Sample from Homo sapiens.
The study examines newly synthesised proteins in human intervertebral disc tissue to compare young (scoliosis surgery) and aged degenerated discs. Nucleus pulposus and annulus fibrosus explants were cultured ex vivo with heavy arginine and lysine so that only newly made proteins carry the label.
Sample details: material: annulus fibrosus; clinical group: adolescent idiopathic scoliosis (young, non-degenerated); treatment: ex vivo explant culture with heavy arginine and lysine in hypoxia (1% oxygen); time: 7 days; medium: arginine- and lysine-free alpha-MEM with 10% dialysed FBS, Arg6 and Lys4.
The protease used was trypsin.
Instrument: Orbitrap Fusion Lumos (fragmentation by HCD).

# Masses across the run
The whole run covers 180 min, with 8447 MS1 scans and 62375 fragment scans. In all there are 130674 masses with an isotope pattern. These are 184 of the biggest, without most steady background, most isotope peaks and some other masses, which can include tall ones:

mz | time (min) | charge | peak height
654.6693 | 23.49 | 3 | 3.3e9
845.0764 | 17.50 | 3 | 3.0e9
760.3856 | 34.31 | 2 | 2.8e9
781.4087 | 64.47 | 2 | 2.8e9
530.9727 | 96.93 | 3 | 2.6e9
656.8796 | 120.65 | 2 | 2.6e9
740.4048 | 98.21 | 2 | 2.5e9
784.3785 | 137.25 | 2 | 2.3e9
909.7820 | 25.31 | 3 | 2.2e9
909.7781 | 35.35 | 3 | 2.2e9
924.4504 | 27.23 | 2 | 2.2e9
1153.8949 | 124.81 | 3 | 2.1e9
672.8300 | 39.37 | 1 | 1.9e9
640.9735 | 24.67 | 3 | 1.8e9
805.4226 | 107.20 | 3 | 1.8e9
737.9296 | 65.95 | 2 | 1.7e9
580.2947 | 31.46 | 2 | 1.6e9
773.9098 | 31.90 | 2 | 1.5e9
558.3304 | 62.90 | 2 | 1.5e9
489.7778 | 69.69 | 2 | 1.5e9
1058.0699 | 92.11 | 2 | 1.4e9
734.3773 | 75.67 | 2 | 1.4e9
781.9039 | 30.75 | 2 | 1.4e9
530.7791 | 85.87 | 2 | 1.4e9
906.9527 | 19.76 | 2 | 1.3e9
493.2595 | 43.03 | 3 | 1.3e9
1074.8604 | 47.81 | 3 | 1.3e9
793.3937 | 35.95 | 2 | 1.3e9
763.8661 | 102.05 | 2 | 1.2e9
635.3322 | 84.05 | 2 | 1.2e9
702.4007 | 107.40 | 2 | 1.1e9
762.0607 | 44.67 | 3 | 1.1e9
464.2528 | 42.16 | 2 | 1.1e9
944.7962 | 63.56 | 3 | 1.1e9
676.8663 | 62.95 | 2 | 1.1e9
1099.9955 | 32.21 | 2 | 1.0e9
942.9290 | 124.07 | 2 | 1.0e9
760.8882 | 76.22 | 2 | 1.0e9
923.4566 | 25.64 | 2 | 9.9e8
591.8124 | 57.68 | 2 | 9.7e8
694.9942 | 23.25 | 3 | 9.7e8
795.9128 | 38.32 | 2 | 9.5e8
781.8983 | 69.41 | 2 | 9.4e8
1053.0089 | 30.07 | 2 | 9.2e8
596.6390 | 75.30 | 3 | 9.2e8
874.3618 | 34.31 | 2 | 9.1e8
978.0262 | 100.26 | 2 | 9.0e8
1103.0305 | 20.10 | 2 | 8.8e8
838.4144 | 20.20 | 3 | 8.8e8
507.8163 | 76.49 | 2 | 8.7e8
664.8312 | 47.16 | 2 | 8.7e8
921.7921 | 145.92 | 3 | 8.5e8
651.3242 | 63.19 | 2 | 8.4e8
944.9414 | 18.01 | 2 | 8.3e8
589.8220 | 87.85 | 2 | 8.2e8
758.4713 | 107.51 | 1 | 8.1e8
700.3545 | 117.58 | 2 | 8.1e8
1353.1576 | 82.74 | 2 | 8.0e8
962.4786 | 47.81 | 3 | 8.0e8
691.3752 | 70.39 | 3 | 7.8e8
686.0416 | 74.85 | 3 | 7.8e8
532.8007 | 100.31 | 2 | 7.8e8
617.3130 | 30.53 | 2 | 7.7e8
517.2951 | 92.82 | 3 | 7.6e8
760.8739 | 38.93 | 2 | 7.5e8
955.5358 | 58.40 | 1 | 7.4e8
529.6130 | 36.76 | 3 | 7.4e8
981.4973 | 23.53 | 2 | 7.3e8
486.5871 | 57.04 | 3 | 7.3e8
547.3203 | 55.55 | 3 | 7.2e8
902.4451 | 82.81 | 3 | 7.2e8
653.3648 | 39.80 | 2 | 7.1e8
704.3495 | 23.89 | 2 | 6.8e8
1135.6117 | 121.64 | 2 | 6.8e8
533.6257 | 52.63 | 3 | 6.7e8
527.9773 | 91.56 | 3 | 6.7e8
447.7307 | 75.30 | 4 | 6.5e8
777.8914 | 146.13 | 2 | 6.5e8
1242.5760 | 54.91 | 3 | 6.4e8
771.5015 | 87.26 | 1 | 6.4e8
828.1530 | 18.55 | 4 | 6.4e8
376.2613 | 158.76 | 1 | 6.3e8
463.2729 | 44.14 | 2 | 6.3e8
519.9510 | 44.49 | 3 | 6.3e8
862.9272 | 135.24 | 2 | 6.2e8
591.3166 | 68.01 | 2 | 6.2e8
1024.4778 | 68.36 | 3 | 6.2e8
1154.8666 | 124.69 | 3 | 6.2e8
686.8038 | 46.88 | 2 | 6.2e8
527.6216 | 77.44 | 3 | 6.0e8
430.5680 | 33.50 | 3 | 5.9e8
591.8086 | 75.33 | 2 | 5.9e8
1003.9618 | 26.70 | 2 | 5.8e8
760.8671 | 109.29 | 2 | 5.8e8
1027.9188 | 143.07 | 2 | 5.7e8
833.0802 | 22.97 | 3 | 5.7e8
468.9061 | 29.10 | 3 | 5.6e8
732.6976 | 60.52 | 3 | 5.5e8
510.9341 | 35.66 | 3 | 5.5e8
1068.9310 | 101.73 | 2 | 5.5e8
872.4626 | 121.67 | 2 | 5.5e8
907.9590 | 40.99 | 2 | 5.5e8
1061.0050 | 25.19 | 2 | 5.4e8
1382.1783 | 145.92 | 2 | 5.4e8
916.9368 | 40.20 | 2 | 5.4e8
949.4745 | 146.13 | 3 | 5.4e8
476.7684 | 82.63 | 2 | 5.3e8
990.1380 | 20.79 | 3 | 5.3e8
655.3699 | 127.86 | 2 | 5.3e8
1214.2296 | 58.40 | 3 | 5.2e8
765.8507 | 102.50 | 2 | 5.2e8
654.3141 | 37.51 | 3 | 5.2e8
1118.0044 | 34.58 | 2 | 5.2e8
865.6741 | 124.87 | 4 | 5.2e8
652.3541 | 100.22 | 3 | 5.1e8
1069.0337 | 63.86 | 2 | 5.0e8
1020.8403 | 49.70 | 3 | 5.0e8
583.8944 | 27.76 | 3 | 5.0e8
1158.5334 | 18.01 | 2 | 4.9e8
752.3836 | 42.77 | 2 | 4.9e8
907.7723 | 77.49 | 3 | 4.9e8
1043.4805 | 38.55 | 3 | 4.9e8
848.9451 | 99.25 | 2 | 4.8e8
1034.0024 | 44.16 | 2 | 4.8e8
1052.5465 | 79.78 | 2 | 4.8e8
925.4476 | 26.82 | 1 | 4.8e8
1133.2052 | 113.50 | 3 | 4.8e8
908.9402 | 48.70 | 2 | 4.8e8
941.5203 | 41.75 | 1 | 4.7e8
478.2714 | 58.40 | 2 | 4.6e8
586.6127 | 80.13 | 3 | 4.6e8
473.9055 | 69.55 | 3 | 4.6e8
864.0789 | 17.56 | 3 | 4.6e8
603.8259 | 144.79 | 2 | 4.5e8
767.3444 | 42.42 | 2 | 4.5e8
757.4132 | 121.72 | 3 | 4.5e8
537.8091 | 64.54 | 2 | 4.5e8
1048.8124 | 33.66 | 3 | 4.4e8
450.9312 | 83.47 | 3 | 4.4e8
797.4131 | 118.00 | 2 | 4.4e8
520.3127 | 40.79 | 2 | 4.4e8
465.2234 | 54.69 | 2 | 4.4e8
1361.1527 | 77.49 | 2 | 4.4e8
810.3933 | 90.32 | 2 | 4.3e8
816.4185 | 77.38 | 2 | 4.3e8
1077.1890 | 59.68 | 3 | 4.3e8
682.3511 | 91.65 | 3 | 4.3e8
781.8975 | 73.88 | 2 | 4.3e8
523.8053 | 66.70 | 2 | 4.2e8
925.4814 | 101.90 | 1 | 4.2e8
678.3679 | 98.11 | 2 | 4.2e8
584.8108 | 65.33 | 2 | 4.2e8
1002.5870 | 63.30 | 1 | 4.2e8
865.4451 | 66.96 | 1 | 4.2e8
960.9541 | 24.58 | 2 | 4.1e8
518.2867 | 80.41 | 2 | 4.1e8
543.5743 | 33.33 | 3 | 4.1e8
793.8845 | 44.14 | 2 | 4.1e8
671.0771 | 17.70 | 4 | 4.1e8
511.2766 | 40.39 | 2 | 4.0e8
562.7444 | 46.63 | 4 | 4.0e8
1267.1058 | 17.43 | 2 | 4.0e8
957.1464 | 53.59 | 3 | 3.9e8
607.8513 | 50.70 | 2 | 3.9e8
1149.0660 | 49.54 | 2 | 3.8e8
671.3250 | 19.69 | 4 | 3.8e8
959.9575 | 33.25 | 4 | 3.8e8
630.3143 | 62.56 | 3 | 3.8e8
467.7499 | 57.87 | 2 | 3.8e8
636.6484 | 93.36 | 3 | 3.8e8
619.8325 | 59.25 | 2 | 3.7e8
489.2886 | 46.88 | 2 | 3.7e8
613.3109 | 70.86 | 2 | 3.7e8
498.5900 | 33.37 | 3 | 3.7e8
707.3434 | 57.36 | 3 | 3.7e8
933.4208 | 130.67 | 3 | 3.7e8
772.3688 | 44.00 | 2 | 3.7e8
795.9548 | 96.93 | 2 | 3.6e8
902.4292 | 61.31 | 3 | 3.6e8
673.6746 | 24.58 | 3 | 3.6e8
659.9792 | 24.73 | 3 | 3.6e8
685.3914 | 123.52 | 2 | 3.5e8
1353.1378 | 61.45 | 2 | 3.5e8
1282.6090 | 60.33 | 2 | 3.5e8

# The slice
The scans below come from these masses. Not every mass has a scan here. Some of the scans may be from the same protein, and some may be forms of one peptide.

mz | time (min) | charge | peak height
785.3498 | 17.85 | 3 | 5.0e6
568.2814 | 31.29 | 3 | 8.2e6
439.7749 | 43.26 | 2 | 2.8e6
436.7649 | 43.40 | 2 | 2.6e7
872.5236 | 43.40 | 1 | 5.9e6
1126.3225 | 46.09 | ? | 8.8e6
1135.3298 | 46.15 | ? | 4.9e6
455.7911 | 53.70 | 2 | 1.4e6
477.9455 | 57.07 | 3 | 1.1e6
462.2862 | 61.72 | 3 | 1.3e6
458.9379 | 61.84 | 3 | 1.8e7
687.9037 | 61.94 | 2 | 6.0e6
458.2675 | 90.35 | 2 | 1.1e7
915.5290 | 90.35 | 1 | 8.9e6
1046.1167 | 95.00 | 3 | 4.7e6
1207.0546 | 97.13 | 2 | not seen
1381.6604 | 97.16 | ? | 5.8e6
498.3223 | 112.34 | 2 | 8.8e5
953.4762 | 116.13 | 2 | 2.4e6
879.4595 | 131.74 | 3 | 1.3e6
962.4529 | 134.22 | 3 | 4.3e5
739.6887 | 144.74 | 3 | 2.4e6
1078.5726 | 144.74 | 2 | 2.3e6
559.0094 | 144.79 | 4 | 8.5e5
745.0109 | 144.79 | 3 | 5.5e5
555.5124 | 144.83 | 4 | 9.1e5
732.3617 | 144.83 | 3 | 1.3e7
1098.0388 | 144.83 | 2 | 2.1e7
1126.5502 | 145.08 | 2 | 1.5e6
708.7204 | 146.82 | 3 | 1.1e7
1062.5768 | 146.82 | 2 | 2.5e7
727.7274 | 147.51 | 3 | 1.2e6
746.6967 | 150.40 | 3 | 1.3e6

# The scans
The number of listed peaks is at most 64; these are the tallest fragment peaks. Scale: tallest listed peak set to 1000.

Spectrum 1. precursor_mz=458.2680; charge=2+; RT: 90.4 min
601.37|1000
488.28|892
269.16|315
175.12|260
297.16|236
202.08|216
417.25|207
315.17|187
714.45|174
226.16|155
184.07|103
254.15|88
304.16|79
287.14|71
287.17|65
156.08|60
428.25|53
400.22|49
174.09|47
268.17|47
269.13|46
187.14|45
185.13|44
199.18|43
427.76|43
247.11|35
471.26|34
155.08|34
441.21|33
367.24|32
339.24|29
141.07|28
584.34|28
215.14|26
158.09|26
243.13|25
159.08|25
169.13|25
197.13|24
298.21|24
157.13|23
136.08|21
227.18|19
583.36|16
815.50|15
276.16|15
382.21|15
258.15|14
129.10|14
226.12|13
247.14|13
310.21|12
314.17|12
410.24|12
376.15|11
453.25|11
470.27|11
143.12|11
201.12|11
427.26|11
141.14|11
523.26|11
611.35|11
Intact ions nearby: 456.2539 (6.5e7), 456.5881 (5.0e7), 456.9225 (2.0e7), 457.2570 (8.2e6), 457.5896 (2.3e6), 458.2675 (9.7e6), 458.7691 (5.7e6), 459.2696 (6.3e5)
Top candidate: (+43.01)-GTLLALER
Posterior probability: 85%
Not ruled out: -
What each peak is: 157.13 int. LA-CO, 158.09 y1-NH3, 174.09 a2, 175.12 y1, 184.07 b2-H2O, 185.13 int. LA, 187.14 int. TL-CO, 197.13 int. TL-H2O, 199.18 int. LL-CO, 202.08 b2, 215.14 int. TL, 227.18 int. LL, 243.13 int. LE, 287.14 y2-NH3, 287.17 a3, 297.16 b3-H2O, 298.21 int. LLA, 304.16 y2, 314.17 int. ALE, 315.17 b3, 400.22 y3-NH3, 410.24 b4-H2O, 417.25 y3, 427.26 int. LALE, 428.25 b4, 470.27 y4-H2O, 471.26 y4-NH3, 488.28 y4, 583.36 y5-H2O, 584.34 y5-NH3, 601.37 y5, 714.45 y6, 815.50 y7

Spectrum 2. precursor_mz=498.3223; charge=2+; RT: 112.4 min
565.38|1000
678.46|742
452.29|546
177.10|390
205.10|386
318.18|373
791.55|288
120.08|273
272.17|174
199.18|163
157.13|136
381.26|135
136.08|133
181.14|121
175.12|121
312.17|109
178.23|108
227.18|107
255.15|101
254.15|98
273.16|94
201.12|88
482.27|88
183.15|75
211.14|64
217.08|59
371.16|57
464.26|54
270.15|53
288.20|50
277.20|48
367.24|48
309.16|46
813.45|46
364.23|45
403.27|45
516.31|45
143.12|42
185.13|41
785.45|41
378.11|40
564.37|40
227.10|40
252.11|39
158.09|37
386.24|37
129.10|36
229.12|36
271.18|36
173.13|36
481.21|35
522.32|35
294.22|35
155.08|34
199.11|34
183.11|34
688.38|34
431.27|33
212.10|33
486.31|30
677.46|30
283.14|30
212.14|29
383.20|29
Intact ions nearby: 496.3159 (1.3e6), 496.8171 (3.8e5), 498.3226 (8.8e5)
Top candidate: GFLLLASLR(+6.02)
Posterior probability: 99%
Not ruled out: -
What each peak is: 120.08 F immonium, 157.13 int. LA-CO, 173.13 int. SL-CO, 177.10 a2, 181.14 y1, 183.11 int. SL-H2O, 185.13 int. LA, 199.18 int. LL-CO, 201.12 int. SL, 205.10 b2, 227.18 int. LL, 277.20 y2-NH3, 294.22 y2, 318.18 b3, 364.23 y3-NH3, 381.26 y3, 403.27 a4, 431.27 b4, 452.29 y4, 565.38 y5, 678.46 y6, 791.55 y7

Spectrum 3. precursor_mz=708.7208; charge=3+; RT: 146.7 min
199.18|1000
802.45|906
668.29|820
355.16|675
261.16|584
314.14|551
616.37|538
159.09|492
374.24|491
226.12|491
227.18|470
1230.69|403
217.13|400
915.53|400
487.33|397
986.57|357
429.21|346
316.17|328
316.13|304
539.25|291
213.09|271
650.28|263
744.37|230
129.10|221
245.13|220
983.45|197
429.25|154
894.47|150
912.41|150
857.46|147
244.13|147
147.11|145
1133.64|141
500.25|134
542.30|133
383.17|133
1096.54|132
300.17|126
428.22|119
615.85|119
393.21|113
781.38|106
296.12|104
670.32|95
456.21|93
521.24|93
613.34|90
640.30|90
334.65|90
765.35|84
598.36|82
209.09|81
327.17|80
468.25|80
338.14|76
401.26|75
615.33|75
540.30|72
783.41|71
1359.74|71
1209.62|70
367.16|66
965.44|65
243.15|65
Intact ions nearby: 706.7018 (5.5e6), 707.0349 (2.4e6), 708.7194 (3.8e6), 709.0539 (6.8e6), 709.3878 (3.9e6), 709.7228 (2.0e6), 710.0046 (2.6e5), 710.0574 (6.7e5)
Top candidate: ILPDTPQEPFALWEILNK
Posterior probability: 99%
Not ruled out: -
What each peak is: 129.10 y1-H2O, 147.11 y1, 159.09 W immonium, 199.18 a2, 213.09 int. PD, 217.13 int. PF-CO, 226.12 int. PQ, 227.18 b2, 243.15 y2-H2O, 244.13 y2-NH3, 245.13 int. PF, 261.16 y2, 296.12 int. PDT-H2O, 300.17 y5-NH3 2+, 314.14 int. PDT, 316.13 int. WE, 316.17 int. PFA, 327.17 int. TPQ, 355.16 int. PQE, 374.24 y3, 393.21 y6-NH3 2+, 429.21 int. LWE, 429.25 int. PFAL, 456.21 int. TPQE, 487.33 y4, 500.25 int. ALWE, 539.25 int. PDTPQ, 540.30 b5, 542.30 int. LWEI, 598.36 y5-H2O, 615.33 int. PFALW, 615.85 y10 2+, 616.37 y5, 668.29 int. PDTPQE, 670.32 int. PQEPFA, 744.37 int. PFALWE, 802.45 y6, 915.53 y7, 986.57 y8, 1133.64 y9, 1209.62 b11, 1230.69 y10, 1359.74 y11

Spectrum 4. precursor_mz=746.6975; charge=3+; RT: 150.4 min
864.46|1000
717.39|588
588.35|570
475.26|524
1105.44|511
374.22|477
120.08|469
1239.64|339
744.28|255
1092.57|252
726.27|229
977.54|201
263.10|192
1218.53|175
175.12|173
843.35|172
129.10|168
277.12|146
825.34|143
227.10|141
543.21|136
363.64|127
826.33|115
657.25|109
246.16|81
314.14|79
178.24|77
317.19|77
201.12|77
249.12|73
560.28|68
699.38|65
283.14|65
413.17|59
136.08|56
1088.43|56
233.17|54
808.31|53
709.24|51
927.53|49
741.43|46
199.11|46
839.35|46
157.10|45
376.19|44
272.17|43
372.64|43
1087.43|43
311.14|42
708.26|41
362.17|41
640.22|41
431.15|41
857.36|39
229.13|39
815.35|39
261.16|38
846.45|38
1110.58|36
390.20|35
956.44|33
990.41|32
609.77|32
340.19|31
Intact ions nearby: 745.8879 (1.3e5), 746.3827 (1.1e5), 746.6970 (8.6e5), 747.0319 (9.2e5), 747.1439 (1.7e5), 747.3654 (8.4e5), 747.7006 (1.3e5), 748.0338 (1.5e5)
Top candidate: none found

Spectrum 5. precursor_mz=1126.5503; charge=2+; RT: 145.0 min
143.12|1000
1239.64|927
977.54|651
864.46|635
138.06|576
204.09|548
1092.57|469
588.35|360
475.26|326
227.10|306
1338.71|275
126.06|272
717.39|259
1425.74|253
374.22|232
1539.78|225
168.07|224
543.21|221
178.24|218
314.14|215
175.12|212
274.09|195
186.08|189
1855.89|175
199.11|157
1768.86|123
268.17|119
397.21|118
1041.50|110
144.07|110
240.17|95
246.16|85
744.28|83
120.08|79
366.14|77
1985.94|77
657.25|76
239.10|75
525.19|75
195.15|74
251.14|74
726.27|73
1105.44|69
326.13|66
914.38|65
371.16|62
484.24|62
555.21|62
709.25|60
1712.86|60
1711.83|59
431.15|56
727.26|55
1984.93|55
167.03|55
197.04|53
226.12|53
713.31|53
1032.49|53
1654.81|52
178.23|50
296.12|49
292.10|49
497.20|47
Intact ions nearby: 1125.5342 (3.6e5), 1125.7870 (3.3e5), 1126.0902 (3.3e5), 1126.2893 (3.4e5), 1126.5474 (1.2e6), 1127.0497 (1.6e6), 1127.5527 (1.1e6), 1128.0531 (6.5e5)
Top candidate: (+57.02)-IPESGGDNSVFDIFELTGAAR
Posterior probability: 80%
Not ruled out: -
What each peak is: 120.08 F immonium, 143.12 a1, 175.12 y1, 199.11 int. PE-CO, 227.10 int. PE, 240.17 a2, 246.16 y2, 268.17 b2, 296.12 int. PES-H2O, 314.14 int. PES, 371.16 int. PESG, 374.22 y4, 397.21 b3, 475.26 y5, 484.24 b4, 543.21 int. PESGGD, 588.35 y6, 713.31 b7, 717.39 y7, 864.46 y8, 914.38 b9, 977.54 y9, 1032.49 y20-H2O 2+, 1041.50 y20 2+, 1092.57 y10, 1239.64 y11, 1338.71 y12, 1425.74 y13, 1539.78 y14, 1654.81 y15, 1711.83 y16, 1768.86 y17, 1855.89 y18, 1984.93 y19, 1985.94 y19 iso1

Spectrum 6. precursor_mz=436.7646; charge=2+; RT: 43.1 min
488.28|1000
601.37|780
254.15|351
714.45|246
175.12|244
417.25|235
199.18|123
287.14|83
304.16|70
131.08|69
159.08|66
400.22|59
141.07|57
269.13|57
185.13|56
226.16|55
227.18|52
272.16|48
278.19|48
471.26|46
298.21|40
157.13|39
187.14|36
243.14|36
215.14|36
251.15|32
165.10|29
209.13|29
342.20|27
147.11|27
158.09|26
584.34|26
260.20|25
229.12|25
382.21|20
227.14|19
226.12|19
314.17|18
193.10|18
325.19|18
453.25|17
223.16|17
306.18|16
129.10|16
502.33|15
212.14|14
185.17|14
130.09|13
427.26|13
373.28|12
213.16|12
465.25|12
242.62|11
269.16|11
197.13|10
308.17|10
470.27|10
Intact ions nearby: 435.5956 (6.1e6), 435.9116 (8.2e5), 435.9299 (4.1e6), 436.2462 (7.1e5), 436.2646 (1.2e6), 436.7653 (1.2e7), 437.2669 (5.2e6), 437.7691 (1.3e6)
Compared with scan 1, this peptide measures about 43.01 Da lighter. The peaks in common include scan 1's y1, y2, y3, y4, y5 and y6. Moved by the same mass: scan 1's b2 to 159.08, b3 to 272.16.
Top candidate: GTLLALER
Posterior probability: 99%
Not ruled out: -
What each peak is: 131.08 a2, 141.07 b2-H2O, 157.13 int. LA-CO, 158.09 y1-NH3, 159.08 b2, 175.12 y1, 185.13 int. LA, 187.14 int. TL-CO, 197.13 int. TL-H2O, 199.18 int. LL-CO, 215.14 int. TL, 227.18 int. LL, 243.14 int. LE, 254.15 b3-H2O, 272.16 b3, 287.14 y2-NH3, 298.21 int. LLA, 304.16 y2, 314.17 int. ALE, 400.22 y3-NH3, 417.25 y3, 427.26 int. LALE, 470.27 y4-H2O, 471.26 y4-NH3, 488.28 y4, 584.34 y5-NH3, 601.37 y5, 714.45 y6

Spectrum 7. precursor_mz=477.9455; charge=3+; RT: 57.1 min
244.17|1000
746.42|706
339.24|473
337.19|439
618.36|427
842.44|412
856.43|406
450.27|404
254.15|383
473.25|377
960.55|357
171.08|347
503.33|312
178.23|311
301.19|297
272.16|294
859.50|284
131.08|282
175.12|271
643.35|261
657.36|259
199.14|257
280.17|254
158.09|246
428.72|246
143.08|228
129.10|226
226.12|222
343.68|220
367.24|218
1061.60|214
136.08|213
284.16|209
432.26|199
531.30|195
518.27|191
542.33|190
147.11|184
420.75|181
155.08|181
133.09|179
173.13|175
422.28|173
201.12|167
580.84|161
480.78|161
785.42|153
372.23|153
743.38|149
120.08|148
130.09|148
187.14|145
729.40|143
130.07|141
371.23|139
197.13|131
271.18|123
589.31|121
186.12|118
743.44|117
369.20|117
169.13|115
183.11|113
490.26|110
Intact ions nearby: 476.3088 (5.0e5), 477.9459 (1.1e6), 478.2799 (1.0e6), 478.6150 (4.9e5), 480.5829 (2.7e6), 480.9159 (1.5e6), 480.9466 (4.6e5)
Top candidate: (+57.02)-TIVTTLQDSIRK
Posterior probability: 70%
Not ruled out: -
What each peak is: 129.10 y1-H2O, 130.09 y1-NH3, 131.08 a1, 147.11 y1, 244.17 a2, 254.15 b2-H2O, 272.16 b2, 371.23 b3, 480.78 y8 2+, 503.33 y4, 531.30 y9 2+, 580.84 y10 2+, 618.36 y5, 729.40 y6-NH3, 746.42 y6, 859.50 y7, 960.55 y8, 1061.60 y9

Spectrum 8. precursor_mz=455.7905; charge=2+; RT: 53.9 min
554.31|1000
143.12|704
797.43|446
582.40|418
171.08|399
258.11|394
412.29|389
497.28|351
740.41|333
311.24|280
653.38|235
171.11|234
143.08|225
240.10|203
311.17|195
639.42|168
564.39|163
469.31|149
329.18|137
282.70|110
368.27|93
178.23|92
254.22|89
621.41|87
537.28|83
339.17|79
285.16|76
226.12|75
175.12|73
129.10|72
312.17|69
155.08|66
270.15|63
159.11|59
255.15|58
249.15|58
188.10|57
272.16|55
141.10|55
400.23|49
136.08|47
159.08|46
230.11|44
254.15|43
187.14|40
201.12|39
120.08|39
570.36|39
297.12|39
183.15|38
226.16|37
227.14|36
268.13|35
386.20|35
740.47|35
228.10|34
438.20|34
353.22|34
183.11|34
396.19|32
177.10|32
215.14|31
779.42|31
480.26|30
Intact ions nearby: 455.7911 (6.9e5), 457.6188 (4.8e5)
Top candidate: GLTGIK(+4.03)GEK(+4.03)
Posterior probability: 75%
Not ruled out: -
What each peak is: 143.12 a2, 171.11 b2, 226.16 y4-H2O 2+, 254.15 b3-H2O, 272.16 b3, 282.70 y5-H2O 2+, 311.17 b4-H2O, 329.18 b4, 469.31 y4, 564.39 y5-H2O, 582.40 y5, 621.41 y6-H2O, 639.42 y6, 740.47 y7

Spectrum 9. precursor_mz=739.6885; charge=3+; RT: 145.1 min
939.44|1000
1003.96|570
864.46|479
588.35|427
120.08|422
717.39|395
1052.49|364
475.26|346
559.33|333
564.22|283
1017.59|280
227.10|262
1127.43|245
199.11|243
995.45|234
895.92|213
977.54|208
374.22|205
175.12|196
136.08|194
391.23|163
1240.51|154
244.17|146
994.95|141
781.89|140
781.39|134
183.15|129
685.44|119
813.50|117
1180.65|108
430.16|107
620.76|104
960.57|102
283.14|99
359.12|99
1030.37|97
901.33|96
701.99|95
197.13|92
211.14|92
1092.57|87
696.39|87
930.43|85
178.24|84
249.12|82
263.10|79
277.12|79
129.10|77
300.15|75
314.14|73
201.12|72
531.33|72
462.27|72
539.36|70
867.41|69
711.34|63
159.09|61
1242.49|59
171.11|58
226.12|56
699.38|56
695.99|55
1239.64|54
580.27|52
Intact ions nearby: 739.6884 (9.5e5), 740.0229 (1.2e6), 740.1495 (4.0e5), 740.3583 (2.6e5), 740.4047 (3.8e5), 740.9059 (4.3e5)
Top candidate: no confident match

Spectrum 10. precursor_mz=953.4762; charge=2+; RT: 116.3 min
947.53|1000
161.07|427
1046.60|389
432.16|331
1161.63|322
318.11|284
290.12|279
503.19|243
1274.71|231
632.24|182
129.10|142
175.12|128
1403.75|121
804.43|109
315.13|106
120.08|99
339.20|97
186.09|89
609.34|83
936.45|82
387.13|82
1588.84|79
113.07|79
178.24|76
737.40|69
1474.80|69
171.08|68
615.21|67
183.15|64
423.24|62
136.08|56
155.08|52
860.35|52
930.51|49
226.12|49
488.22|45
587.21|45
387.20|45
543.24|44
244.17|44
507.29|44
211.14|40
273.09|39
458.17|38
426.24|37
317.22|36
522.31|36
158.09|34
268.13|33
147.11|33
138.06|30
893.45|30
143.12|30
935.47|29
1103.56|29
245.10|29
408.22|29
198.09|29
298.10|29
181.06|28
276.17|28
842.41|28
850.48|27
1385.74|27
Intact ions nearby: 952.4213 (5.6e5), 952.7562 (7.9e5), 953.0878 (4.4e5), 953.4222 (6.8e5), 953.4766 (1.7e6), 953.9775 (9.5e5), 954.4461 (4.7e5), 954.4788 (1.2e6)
Top candidate: (+57.02)-MENAELDVPIQSVFTR
Posterior probability: 65%
Not ruled out: ME(+57.02)NAELDVPIQSVFTR, probability 5%
What each peak is, taking the likeliest candidate: 120.08 F immonium, 158.09 y1-NH3, 161.07 a1, 175.12 y1, 183.15 int. PI-CO, 186.09 int. NA, 211.14 int. PI, 276.17 y2, 290.12 a2, 315.13 int. ENA, 318.11 b2, 339.20 int. PIQ, 423.24 y3, 426.24 int. PIQS, 432.16 b3, 503.19 b4, 522.31 y4, 609.34 y5, 615.21 b5-NH3, 632.24 b5, 737.40 y6, 850.48 y7, 860.35 b7, 930.51 y8-NH3, 947.53 y8, 1046.60 y9, 1161.63 y10, 1274.71 y11, 1385.74 y12-H2O, 1403.75 y12, 1474.80 y13, 1588.84 y14

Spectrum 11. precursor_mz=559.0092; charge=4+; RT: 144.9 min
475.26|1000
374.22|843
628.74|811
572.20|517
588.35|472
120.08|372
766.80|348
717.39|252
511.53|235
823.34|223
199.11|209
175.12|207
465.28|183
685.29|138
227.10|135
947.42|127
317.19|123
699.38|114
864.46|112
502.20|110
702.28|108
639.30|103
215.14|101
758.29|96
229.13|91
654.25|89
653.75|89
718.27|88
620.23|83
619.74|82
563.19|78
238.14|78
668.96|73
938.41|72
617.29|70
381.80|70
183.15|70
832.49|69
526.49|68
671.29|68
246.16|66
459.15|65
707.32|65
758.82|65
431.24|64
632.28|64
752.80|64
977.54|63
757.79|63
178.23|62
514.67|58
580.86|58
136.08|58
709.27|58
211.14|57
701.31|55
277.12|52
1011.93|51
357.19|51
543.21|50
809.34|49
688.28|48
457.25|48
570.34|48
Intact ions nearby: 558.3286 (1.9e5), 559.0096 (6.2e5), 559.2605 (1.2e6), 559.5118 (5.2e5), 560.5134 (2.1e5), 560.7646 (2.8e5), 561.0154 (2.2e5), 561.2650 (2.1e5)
Top candidate: IPESGGDNSVFDIFELTGAAR and a calcium ion in place of two protons (+37.947 Da), position not fixed by the fragments
Posterior probability: 90%
Not ruled out: -
What each peak is: 120.08 F immonium, 175.12 y1, 183.15 a2, 199.11 int. PE-CO, 211.14 b2, 215.14 int. LT, 227.10 int. PE, 229.13 y2-NH3, 238.14 y5 2+, 246.16 y2, 277.12 int. FE, 317.19 y3, 357.19 y4-NH3, 374.22 y4, 457.25 y5-H2O, 475.26 y5, 543.21 int. PESGGD, 570.34 y6-H2O, 588.35 y6, 639.30 y11 2+, 699.38 y7-H2O, 717.39 y7, 864.46 y8, 947.42 y18 2+, 977.54 y9, 1011.93 y19 2+

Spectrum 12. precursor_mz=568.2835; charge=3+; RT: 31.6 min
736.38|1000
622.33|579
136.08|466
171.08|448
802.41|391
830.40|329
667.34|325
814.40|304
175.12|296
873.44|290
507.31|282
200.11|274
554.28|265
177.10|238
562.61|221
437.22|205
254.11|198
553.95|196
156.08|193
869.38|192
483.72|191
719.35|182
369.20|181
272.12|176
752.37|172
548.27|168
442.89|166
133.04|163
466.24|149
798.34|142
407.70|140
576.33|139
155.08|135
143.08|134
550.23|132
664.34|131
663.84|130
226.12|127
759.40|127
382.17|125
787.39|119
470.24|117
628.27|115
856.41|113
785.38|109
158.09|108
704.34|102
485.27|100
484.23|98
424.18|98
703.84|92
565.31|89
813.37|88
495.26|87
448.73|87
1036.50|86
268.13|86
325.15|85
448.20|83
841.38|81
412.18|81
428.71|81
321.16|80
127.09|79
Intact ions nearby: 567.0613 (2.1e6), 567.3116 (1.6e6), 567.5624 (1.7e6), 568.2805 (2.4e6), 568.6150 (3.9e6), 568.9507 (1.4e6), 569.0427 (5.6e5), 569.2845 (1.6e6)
Top candidate: (+43.01)-RPPLC(+57.02)YHNGVQYR
Posterior probability: 85%
Not ruled out: -
What each peak is: 133.04 C(cam) immonium, 136.08 Y immonium, 158.09 y1-NH3, 175.12 y1, 200.11 b1, 321.16 y2-NH3, 428.71 y7-NH3 2+, 437.22 y7 2+, 466.24 y3, 507.31 b4, 562.61 prec-NH3 3+, 565.31 y4, 622.33 y5, 667.34 b5, 703.84 y11 2+, 704.34 y11 2+ iso1, 719.35 y6-NH3, 736.38 y6, 752.37 y12 2+, 802.41 a6, 813.37 b6-NH3, 830.40 b6, 856.41 y7-NH3, 873.44 y7, 1036.50 y8

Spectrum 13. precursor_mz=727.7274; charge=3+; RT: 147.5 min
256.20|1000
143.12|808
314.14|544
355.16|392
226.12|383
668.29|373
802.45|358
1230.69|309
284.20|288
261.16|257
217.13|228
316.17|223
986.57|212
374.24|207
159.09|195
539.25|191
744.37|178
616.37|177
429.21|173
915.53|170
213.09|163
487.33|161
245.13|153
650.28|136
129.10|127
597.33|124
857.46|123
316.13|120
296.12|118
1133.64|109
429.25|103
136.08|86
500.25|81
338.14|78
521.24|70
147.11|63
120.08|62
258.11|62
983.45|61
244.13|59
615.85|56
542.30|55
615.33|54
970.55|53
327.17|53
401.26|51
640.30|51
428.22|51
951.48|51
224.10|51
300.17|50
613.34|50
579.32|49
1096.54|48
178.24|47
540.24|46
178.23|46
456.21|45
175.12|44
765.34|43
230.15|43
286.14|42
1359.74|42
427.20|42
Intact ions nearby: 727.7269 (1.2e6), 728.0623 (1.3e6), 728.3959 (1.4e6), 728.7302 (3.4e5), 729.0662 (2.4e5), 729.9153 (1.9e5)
Relative to scan 3, this peptide measures about 57.02 Da heavier. Recurring here: that scan's y5, y6, y7, y8, y9, y10, y10 2+ and y11. Moved by the same mass: scan 3's b2 to 284.20, b5 to 597.33.
Top candidate: (+57.02)-ILPDTPQEPFALWEILNK
Posterior probability: 70%
Not ruled out: -
What each peak is: 120.08 F immonium, 129.10 y1-H2O, 143.12 a1, 147.11 y1, 159.09 W immonium, 213.09 int. PD, 217.13 int. PF-CO, 226.12 int. PQ, 244.13 y2-NH3, 245.13 int. PF, 256.20 a2, 258.11 int. QE, 261.16 y2, 284.20 b2, 296.12 int. PDT-H2O, 300.17 y5-NH3 2+, 314.14 int. PDT, 316.13 int. WE, 316.17 int. PFA, 327.17 int. TPQ, 355.16 int. PQE, 374.24 y3, 429.21 int. LWE, 429.25 int. PFAL, 456.21 int. TPQE, 487.33 y4, 500.25 int. ALWE, 539.25 int. PDTPQ, 542.30 int. LWEI, 579.32 b5-H2O, 597.33 b5, 615.33 int. PFALW, 615.85 y10 2+, 616.37 y5, 668.29 int. PDTPQE, 744.37 int. PFALWE, 802.45 y6, 915.53 y7, 951.48 b8, 986.57 y8, 1133.64 y9, 1230.69 y10, 1359.74 y11

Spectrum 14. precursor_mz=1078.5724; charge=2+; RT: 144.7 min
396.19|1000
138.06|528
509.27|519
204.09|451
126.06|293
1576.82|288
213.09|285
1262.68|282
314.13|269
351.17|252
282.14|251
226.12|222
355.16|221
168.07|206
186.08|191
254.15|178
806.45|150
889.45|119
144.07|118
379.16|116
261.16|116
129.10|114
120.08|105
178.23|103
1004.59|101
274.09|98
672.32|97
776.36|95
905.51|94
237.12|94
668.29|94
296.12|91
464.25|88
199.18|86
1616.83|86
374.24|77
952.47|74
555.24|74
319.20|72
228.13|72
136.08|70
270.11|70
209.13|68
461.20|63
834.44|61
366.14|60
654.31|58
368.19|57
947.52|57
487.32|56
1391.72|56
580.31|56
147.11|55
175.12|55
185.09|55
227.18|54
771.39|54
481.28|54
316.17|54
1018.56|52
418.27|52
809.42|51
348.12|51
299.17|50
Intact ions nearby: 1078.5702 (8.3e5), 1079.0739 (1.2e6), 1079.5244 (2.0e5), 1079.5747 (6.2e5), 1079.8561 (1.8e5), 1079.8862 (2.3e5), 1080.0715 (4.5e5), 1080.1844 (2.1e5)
Top candidate: ILPDTPQEPFALW(+31.99)EILNK
Posterior probability: 40%
Not ruled out: -
What each peak is: 120.08 F immonium, 129.10 y1-H2O, 147.11 y1, 199.18 a2, 227.18 b2, 261.16 y2, 374.24 y3, 487.32 y4, 834.44 y6, 947.52 y7, 1018.56 y8, 1262.68 y10, 1391.72 y11, 1616.83 y13

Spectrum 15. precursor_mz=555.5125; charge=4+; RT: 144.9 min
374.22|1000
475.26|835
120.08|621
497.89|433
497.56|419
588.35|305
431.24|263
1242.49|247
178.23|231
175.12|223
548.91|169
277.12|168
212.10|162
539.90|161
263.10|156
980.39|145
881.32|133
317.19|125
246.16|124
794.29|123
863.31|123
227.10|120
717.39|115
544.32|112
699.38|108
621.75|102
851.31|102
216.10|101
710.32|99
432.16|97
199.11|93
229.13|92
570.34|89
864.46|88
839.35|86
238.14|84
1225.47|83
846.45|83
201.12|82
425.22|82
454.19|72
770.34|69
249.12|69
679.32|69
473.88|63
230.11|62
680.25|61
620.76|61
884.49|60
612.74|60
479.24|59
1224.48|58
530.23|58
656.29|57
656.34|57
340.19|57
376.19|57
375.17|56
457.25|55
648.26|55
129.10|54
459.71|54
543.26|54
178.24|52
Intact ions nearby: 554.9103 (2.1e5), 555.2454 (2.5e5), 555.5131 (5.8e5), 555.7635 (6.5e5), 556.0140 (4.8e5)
Against scan 11, this peptide measures about 13.99 Da lighter. The peaks in common include that scan's y2, y3, y4, y5, y5 2+, y6, y7 and y8.
Top candidate: IPESGGDNSVFDIFELTGAAR + an aluminium ion in place of three protons (+23.958 Da) (site open)
Posterior probability: 90%
Not ruled out: -
What each peak is: 120.08 F immonium, 175.12 y1, 199.11 int. PE-CO, 212.10 int. TGA-H2O, 227.10 int. PE, 229.13 y2-NH3, 230.11 int. TGA, 238.14 y5 2+, 246.16 y2, 249.12 int. FE-CO, 263.10 int. FD, 277.12 int. FE, 317.19 y3, 340.19 b3, 374.22 y4, 376.19 int. FDI, 457.25 y5-H2O, 475.26 y5, 570.34 y6-H2O, 588.35 y6, 680.25 b7, 699.38 y7-H2O, 717.39 y7, 794.29 b8, 846.45 y8-H2O, 863.31 b9-H2O, 864.46 y8, 881.32 b9, 980.39 b10, 1224.48 b12-H2O, 1225.47 b12-NH3, 1242.49 b12

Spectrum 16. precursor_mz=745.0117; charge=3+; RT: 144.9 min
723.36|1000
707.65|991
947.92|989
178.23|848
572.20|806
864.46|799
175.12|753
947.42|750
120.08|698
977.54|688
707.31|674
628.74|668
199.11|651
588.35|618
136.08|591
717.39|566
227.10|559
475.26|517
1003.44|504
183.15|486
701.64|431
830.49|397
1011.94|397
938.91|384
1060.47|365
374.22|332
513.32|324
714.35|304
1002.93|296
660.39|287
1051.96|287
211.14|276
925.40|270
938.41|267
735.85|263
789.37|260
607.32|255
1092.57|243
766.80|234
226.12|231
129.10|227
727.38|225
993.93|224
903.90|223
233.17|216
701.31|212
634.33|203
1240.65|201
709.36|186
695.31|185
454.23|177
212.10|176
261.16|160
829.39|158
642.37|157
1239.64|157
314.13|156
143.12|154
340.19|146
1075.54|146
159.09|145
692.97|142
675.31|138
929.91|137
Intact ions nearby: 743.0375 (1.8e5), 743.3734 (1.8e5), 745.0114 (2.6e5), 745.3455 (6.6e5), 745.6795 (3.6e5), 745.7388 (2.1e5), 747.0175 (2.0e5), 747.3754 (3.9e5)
Same neutral mass as scan 11, at another charge and at about the same time. A modification may sit on another residue here, which would move the fragments between the two sites. Shared peaks include scan 11's y4, y5, y6, y7, y8, y9, y18 2+ and y19 2+.
Top candidate: IPESGGDNSVFDIFELTGAAR with a calcium ion in place of two protons (+37.947 Da); the site is not settled
Posterior probability: 90%
Not ruled out: -
What each peak is: 120.08 F immonium, 175.12 y1, 183.15 a2, 199.11 int. PE-CO, 211.14 b2, 227.10 int. PE, 233.17 int. IF-CO, 261.16 int. IF, 314.13 int. PES, 340.19 b3, 374.22 y4, 475.26 y5, 588.35 y6, 707.31 y20 3+, 707.65 y20 3+ iso1, 717.39 y7, 864.46 y8, 903.90 y17 2+, 938.41 y18-H2O 2+, 938.91 y18-NH3 2+, 947.42 y18 2+, 947.92 y18 2+ iso1, 977.54 y9, 1002.93 y19-H2O 2+, 1003.44 y19-H2O 2+ iso1, 1011.94 y19 2+, 1051.96 y20-NH3 2+, 1060.47 y20 2+, 1075.54 y10-NH3, 1092.57 y10, 1239.64 y11, 1240.65 y11 iso1

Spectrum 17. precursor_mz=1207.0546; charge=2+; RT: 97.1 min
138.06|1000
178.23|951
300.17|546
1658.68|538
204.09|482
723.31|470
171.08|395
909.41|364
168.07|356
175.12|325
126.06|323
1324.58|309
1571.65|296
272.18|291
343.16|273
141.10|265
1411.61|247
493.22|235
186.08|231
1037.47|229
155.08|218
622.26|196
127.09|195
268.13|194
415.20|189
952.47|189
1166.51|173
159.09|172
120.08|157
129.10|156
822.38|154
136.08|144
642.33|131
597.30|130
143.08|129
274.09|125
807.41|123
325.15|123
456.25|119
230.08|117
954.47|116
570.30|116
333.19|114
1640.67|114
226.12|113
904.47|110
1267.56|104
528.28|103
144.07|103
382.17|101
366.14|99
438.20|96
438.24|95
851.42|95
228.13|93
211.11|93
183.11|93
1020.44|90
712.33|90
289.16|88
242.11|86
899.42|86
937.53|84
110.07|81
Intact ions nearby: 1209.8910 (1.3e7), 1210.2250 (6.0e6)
Top candidate: IWLDNLSC(+57.02)SGTEQSVTEC(+57.02)ASR
Posterior probability: 90%
Not ruled out: -
What each peak is: 159.09 W immonium, 175.12 y1, 272.18 a2, 300.17 b2, 333.19 y3, 343.16 int. LDN, 415.20 int. WLD, 456.25 int. LDNL, 493.22 y4, 528.28 b4, 622.26 y5, 642.33 b5, 723.31 y6, 822.38 y7, 909.41 y8, 1020.44 y9-NH3, 1037.47 y9, 1166.51 y10, 1267.56 y11, 1324.58 y12, 1411.61 y13, 1571.65 y14, 1640.67 y15-H2O, 1658.68 y15

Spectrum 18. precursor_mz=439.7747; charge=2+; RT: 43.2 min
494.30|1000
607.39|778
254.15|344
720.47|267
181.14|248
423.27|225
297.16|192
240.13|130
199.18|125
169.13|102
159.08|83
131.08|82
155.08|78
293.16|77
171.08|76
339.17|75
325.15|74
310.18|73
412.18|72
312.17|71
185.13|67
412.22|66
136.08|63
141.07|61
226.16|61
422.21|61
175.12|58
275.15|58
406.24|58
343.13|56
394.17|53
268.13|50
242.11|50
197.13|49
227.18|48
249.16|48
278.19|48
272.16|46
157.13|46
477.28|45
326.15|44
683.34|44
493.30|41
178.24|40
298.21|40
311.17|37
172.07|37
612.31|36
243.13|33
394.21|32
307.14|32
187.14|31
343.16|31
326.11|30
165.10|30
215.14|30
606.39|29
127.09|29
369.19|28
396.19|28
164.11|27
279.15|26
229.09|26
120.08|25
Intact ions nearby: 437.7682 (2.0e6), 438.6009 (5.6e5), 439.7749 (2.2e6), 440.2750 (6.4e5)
Compared with scan 6, the neutral mass is about 6.02 Da heavier. Recurring here: scan 6's b2 and b3. Shifted by that mass: that scan's y1 to 181.14, y2 to 310.18, y3 to 423.27, y4 to 494.30, y5 to 607.39.
Top candidate: GTLLALER(+6.02)
Posterior probability: 99%
Not ruled out: -
What each peak is: 131.08 a2, 141.07 b2-H2O, 157.13 int. LA-CO, 159.08 b2, 164.11 y1-NH3, 181.14 y1, 185.13 int. LA, 187.14 int. TL-CO, 197.13 int. TL-H2O, 199.18 int. LL-CO, 215.14 int. TL, 227.18 int. LL, 243.13 int. LE, 254.15 b3-H2O, 272.16 b3, 293.16 y2-NH3, 298.21 int. LLA, 310.18 y2, 406.24 y3-NH3, 423.27 y3, 477.28 y4-NH3, 494.30 y4, 607.39 y5, 720.47 y6

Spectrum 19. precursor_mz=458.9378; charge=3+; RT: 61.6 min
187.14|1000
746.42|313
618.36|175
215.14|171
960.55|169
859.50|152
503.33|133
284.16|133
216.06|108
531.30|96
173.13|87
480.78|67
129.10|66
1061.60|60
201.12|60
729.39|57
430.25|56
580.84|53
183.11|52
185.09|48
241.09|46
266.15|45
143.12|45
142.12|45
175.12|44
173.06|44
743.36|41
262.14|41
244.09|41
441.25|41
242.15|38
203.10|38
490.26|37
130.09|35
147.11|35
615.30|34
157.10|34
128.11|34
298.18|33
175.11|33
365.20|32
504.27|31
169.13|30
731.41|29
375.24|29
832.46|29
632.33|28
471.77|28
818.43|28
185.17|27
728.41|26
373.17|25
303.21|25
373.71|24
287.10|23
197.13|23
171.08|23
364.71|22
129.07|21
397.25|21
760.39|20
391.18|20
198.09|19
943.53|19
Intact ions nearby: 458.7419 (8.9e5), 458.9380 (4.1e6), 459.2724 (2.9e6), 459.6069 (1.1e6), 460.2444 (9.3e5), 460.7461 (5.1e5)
Top candidate: TIVTTLQDSIRK
Posterior probability: 99%
Not ruled out: -
What each peak is: 129.10 y1-H2O, 130.09 y1-NH3, 147.11 y1, 173.13 int. VT-CO, 175.11 int. TT-CO, 183.11 int. VT-H2O, 185.09 int. TT-H2O, 187.14 a2, 197.13 b2-H2O, 201.12 int. VT, 203.10 int. TT, 215.14 b2, 242.15 int. LQ, 244.09 int. QD, 303.21 y2, 364.71 y6-H2O 2+, 365.20 y6-NH3 2+, 373.71 y6 2+, 397.25 b4-H2O, 430.25 y7 2+, 471.77 y8-H2O 2+, 480.78 y8 2+, 503.33 y4, 531.30 y9 2+, 580.84 y10 2+, 618.36 y5, 728.41 y6-H2O, 729.39 y6-NH3, 746.42 y6, 859.50 y7, 943.53 y8-NH3, 960.55 y8, 1061.60 y9

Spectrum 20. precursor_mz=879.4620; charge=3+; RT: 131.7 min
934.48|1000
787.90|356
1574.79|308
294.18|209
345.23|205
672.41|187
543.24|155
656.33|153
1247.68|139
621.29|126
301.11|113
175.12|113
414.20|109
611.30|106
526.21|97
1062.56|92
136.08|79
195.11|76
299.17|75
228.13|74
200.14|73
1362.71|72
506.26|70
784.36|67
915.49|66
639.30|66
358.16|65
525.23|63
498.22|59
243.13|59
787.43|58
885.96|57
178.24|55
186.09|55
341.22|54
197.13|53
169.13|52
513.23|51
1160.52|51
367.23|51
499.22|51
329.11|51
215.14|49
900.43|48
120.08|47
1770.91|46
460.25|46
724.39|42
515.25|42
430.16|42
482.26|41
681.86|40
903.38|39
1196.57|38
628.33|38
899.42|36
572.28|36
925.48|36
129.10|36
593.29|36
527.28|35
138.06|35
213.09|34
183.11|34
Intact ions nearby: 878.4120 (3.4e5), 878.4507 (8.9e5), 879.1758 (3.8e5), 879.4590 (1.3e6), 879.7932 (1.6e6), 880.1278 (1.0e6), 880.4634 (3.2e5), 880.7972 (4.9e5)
Top candidate: IEDANLIPPVPDDK(+57.02)FQDLVDAVR
Posterior probability: 80%
Not ruled out: IEDANLIPPVPDD(+57.02)KFQDLVDAVR, probability 10%
What each peak is, taking the likeliest candidate: 120.08 F immonium, 169.13 int. PV-CO, 175.12 y1, 186.09 int. AN, 195.11 int. PP, 197.13 int. PV, 200.14 int. NL-CO, 213.09 int. PD, 215.14 a2, 228.13 int. NL, 243.13 b2, 294.18 int. PPV, 299.17 int. ANL, 301.11 int. DAN, 341.22 int. NLI, 345.23 y3, 358.16 b3, 414.20 int. DANL, 430.16 int. EDAN, 460.25 y4, 506.26 int. PPVPD, 513.23 int. PDDK(+57.02), 515.25 a5, 525.23 b5-H2O, 526.21 b5-NH3, 543.24 b5, 621.29 int. PPVPDD, 628.33 a6, 639.30 b6-NH3, 656.33 b6, 672.41 y6, 681.86 y11 2+, 787.43 y7, 885.96 y15 2+, 915.49 y8, 934.48 y16 2+, 1062.56 y9, 1247.68 y10, 1362.71 y11, 1770.91 y15

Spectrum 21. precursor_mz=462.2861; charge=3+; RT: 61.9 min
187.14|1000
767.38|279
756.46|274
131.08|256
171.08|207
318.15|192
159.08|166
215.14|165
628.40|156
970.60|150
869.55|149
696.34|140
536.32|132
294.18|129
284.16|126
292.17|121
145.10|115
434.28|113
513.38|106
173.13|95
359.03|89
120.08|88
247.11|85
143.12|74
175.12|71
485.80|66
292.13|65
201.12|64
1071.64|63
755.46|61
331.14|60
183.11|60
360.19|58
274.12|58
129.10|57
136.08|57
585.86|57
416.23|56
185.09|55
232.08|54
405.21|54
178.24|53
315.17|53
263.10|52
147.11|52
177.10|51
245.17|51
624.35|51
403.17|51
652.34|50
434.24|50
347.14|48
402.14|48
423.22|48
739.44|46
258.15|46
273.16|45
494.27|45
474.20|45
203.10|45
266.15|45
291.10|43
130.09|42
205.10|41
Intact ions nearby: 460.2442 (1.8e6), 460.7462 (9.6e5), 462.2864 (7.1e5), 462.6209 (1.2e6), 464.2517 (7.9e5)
Against scan 19, the neutral mass is about 10.04 Da heavier. Recurring here: scan 19's b2. Shifted by that mass: that scan's y4 to 513.38, y5 to 628.40, y6 to 756.46, y7 to 869.55, y8 to 970.60.
Top candidate: TIVTTLQDSIR(+6.02)K(+4.03)
Posterior probability: 99%
Not ruled out: -
What each peak is: 187.14 a2, 215.14 b2, 485.80 y8 2+, 513.38 y4, 585.86 y10 2+, 628.40 y5, 739.44 b7-H2O, 756.46 y6, 869.55 y7, 970.60 y8, 1071.64 y9

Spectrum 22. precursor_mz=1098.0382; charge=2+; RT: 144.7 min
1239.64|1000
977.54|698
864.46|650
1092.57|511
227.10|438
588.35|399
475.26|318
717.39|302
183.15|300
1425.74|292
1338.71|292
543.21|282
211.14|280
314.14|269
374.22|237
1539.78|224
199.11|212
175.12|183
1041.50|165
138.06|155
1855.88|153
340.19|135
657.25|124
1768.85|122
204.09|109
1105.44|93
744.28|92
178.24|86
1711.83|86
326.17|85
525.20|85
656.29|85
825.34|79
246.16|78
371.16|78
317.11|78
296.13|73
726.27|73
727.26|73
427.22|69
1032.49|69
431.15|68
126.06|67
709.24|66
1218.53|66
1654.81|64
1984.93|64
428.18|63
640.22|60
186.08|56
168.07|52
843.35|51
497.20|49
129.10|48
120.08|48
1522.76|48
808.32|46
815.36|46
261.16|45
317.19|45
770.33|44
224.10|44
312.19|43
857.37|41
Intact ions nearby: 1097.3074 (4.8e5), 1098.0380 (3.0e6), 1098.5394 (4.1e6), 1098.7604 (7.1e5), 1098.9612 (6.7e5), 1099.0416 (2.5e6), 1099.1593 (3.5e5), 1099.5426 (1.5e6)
Relative to scan 15, the neutral mass is about 23.96 Da lighter. Recurring here: scan 15's y1, y2, y3, y4, y5, y6, y7 and y8. Moved by the same mass: that scan's b7 to 656.29, b8 to 770.33, b9 to 857.37, b12 to 1218.53.
Top candidate: IPESGGDNSVFDIFELTGAAR
Posterior probability: 99%
Not ruled out: -
What each peak is: 120.08 F immonium, 175.12 y1, 183.15 a2, 199.11 int. PE-CO, 211.14 b2, 227.10 int. PE, 246.16 y2, 296.13 int. PES-H2O, 312.19 a3, 314.14 int. PES, 317.11 int. DNS, 317.19 y3, 340.19 b3, 371.16 int. PESG, 374.22 y4, 427.22 b4, 428.18 int. PESGG, 475.26 y5, 543.21 int. PESGGD, 588.35 y6, 656.29 b7, 717.39 y7, 770.33 b8, 857.37 b9, 864.46 y8, 977.54 y9, 1032.49 y20-H2O 2+, 1041.50 y20 2+, 1092.57 y10, 1218.53 b12, 1239.64 y11, 1338.71 y12, 1425.74 y13, 1522.76 y14-NH3, 1539.78 y14, 1654.81 y15, 1711.83 y16, 1768.85 y17, 1855.88 y18, 1984.93 y19

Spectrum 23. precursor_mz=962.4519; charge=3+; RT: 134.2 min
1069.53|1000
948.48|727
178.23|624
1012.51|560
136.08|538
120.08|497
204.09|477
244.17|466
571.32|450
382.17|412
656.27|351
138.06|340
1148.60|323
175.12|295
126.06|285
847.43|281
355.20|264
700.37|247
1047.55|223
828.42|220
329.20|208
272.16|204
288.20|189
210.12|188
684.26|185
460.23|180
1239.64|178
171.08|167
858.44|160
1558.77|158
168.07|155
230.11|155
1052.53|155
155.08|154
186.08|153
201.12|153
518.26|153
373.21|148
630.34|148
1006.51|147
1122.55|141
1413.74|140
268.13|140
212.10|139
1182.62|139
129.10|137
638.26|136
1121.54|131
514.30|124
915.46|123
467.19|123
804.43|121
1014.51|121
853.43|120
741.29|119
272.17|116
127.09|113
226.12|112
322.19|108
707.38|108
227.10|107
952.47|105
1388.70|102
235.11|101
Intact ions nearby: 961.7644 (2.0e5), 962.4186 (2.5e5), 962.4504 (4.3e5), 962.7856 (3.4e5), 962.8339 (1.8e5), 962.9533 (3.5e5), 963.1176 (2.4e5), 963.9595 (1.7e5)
Top candidate: (+57.02)-TLTYFNYDQSGDFQTVTFEGPEIR
Posterior probability: 35%
Not ruled out: -
What each peak is: 120.08 F immonium, 136.08 Y immonium, 175.12 y1, 244.17 a2, 272.16 b2, 288.20 y2, 355.20 b3-H2O, 373.21 b3, 514.30 y4, 518.26 b4-H2O, 571.32 y5, 700.37 y6, 847.43 y7, 948.48 y8, 1047.55 y9, 1148.60 y10

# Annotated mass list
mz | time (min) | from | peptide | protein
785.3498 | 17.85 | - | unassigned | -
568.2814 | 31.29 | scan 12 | (+43.01)-RPPLC(+57.02)YHNGVQYR | THBS1
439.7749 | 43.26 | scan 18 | GTLLALER(+6.02) | THBS1
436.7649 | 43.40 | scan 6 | GTLLALER | THBS1
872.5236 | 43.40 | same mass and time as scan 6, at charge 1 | GTLLALER | THBS1
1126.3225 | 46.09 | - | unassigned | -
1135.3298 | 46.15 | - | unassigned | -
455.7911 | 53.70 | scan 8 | GLTGIK(+4.03)GEK(+4.03) (uncertain) | COL14A1, if the peptide is right
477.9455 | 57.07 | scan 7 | (+57.02)-TIVTTLQDSIRK (uncertain) | THBS1, if the peptide is right
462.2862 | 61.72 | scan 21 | TIVTTLQDSIR(+6.02)K(+4.03) | THBS1
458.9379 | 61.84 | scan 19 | TIVTTLQDSIRK | THBS1
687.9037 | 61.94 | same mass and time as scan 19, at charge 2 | TIVTTLQDSIRK | THBS1
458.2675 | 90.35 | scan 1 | (+43.01)-GTLLALER | THBS1
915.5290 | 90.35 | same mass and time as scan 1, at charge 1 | (+43.01)-GTLLALER | THBS1
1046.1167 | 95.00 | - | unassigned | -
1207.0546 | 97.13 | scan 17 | IWLDNLSC(+57.02)SGTEQSVTEC(+57.02)ASR | LOXL3
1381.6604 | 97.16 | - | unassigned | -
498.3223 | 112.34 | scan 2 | GFLLLASLR(+6.02) | THBS1
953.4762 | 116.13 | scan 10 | (+57.02)-MENAELDVPIQSVFTR (uncertain) | THBS1, if the peptide is right
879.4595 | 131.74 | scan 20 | IEDANLIPPVPDDK(+57.02)FQDLVDAVR (site uncertain) | THBS1
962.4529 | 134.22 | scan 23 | (+57.02)-TLTYFNYDQSGDFQTVTFEGPEIR (only a guess) | COL14A1, if the peptide is right
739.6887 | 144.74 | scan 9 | unassigned | -
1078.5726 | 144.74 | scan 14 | ILPDTPQEPFALW(+31.99)EILNK (only a guess) | COL14A1, if the peptide is right
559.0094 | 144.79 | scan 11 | IPESGGDNSVFDIFELTGAAR and a calcium ion in place of two protons (+37.947 Da), position not fixed by the fragments | THBS1
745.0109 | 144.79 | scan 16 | IPESGGDNSVFDIFELTGAAR + a calcium ion in place of two protons (+37.947 Da) (site open) | THBS1
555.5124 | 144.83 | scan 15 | IPESGGDNSVFDIFELTGAAR plus an aluminium ion in place of three protons (+23.958 Da), site not determined | THBS1
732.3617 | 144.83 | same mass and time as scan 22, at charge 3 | IPESGGDNSVFDIFELTGAAR | THBS1
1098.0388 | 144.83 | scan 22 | IPESGGDNSVFDIFELTGAAR | THBS1
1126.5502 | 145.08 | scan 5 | (+57.02)-IPESGGDNSVFDIFELTGAAR (uncertain) | THBS1, if the peptide is right
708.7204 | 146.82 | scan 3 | ILPDTPQEPFALWEILNK | COL14A1
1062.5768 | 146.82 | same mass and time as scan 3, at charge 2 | ILPDTPQEPFALWEILNK | COL14A1
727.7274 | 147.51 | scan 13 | (+57.02)-ILPDTPQEPFALWEILNK (uncertain) | COL14A1, if the peptide is right
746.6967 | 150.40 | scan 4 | unassigned | -

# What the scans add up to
- Scans 1, 2, 6, 11, 12, 15, 16, 18, 19, 20, 21 and 22: 6 peptides of Thrombospondin-1 (THBS1, P07996). These scans cover residues 21-41, 61-83, 87-95, 102-109, 289-300 and 314-326 of its 1170 residues. Scans 5, 7 and 10 may belong here too.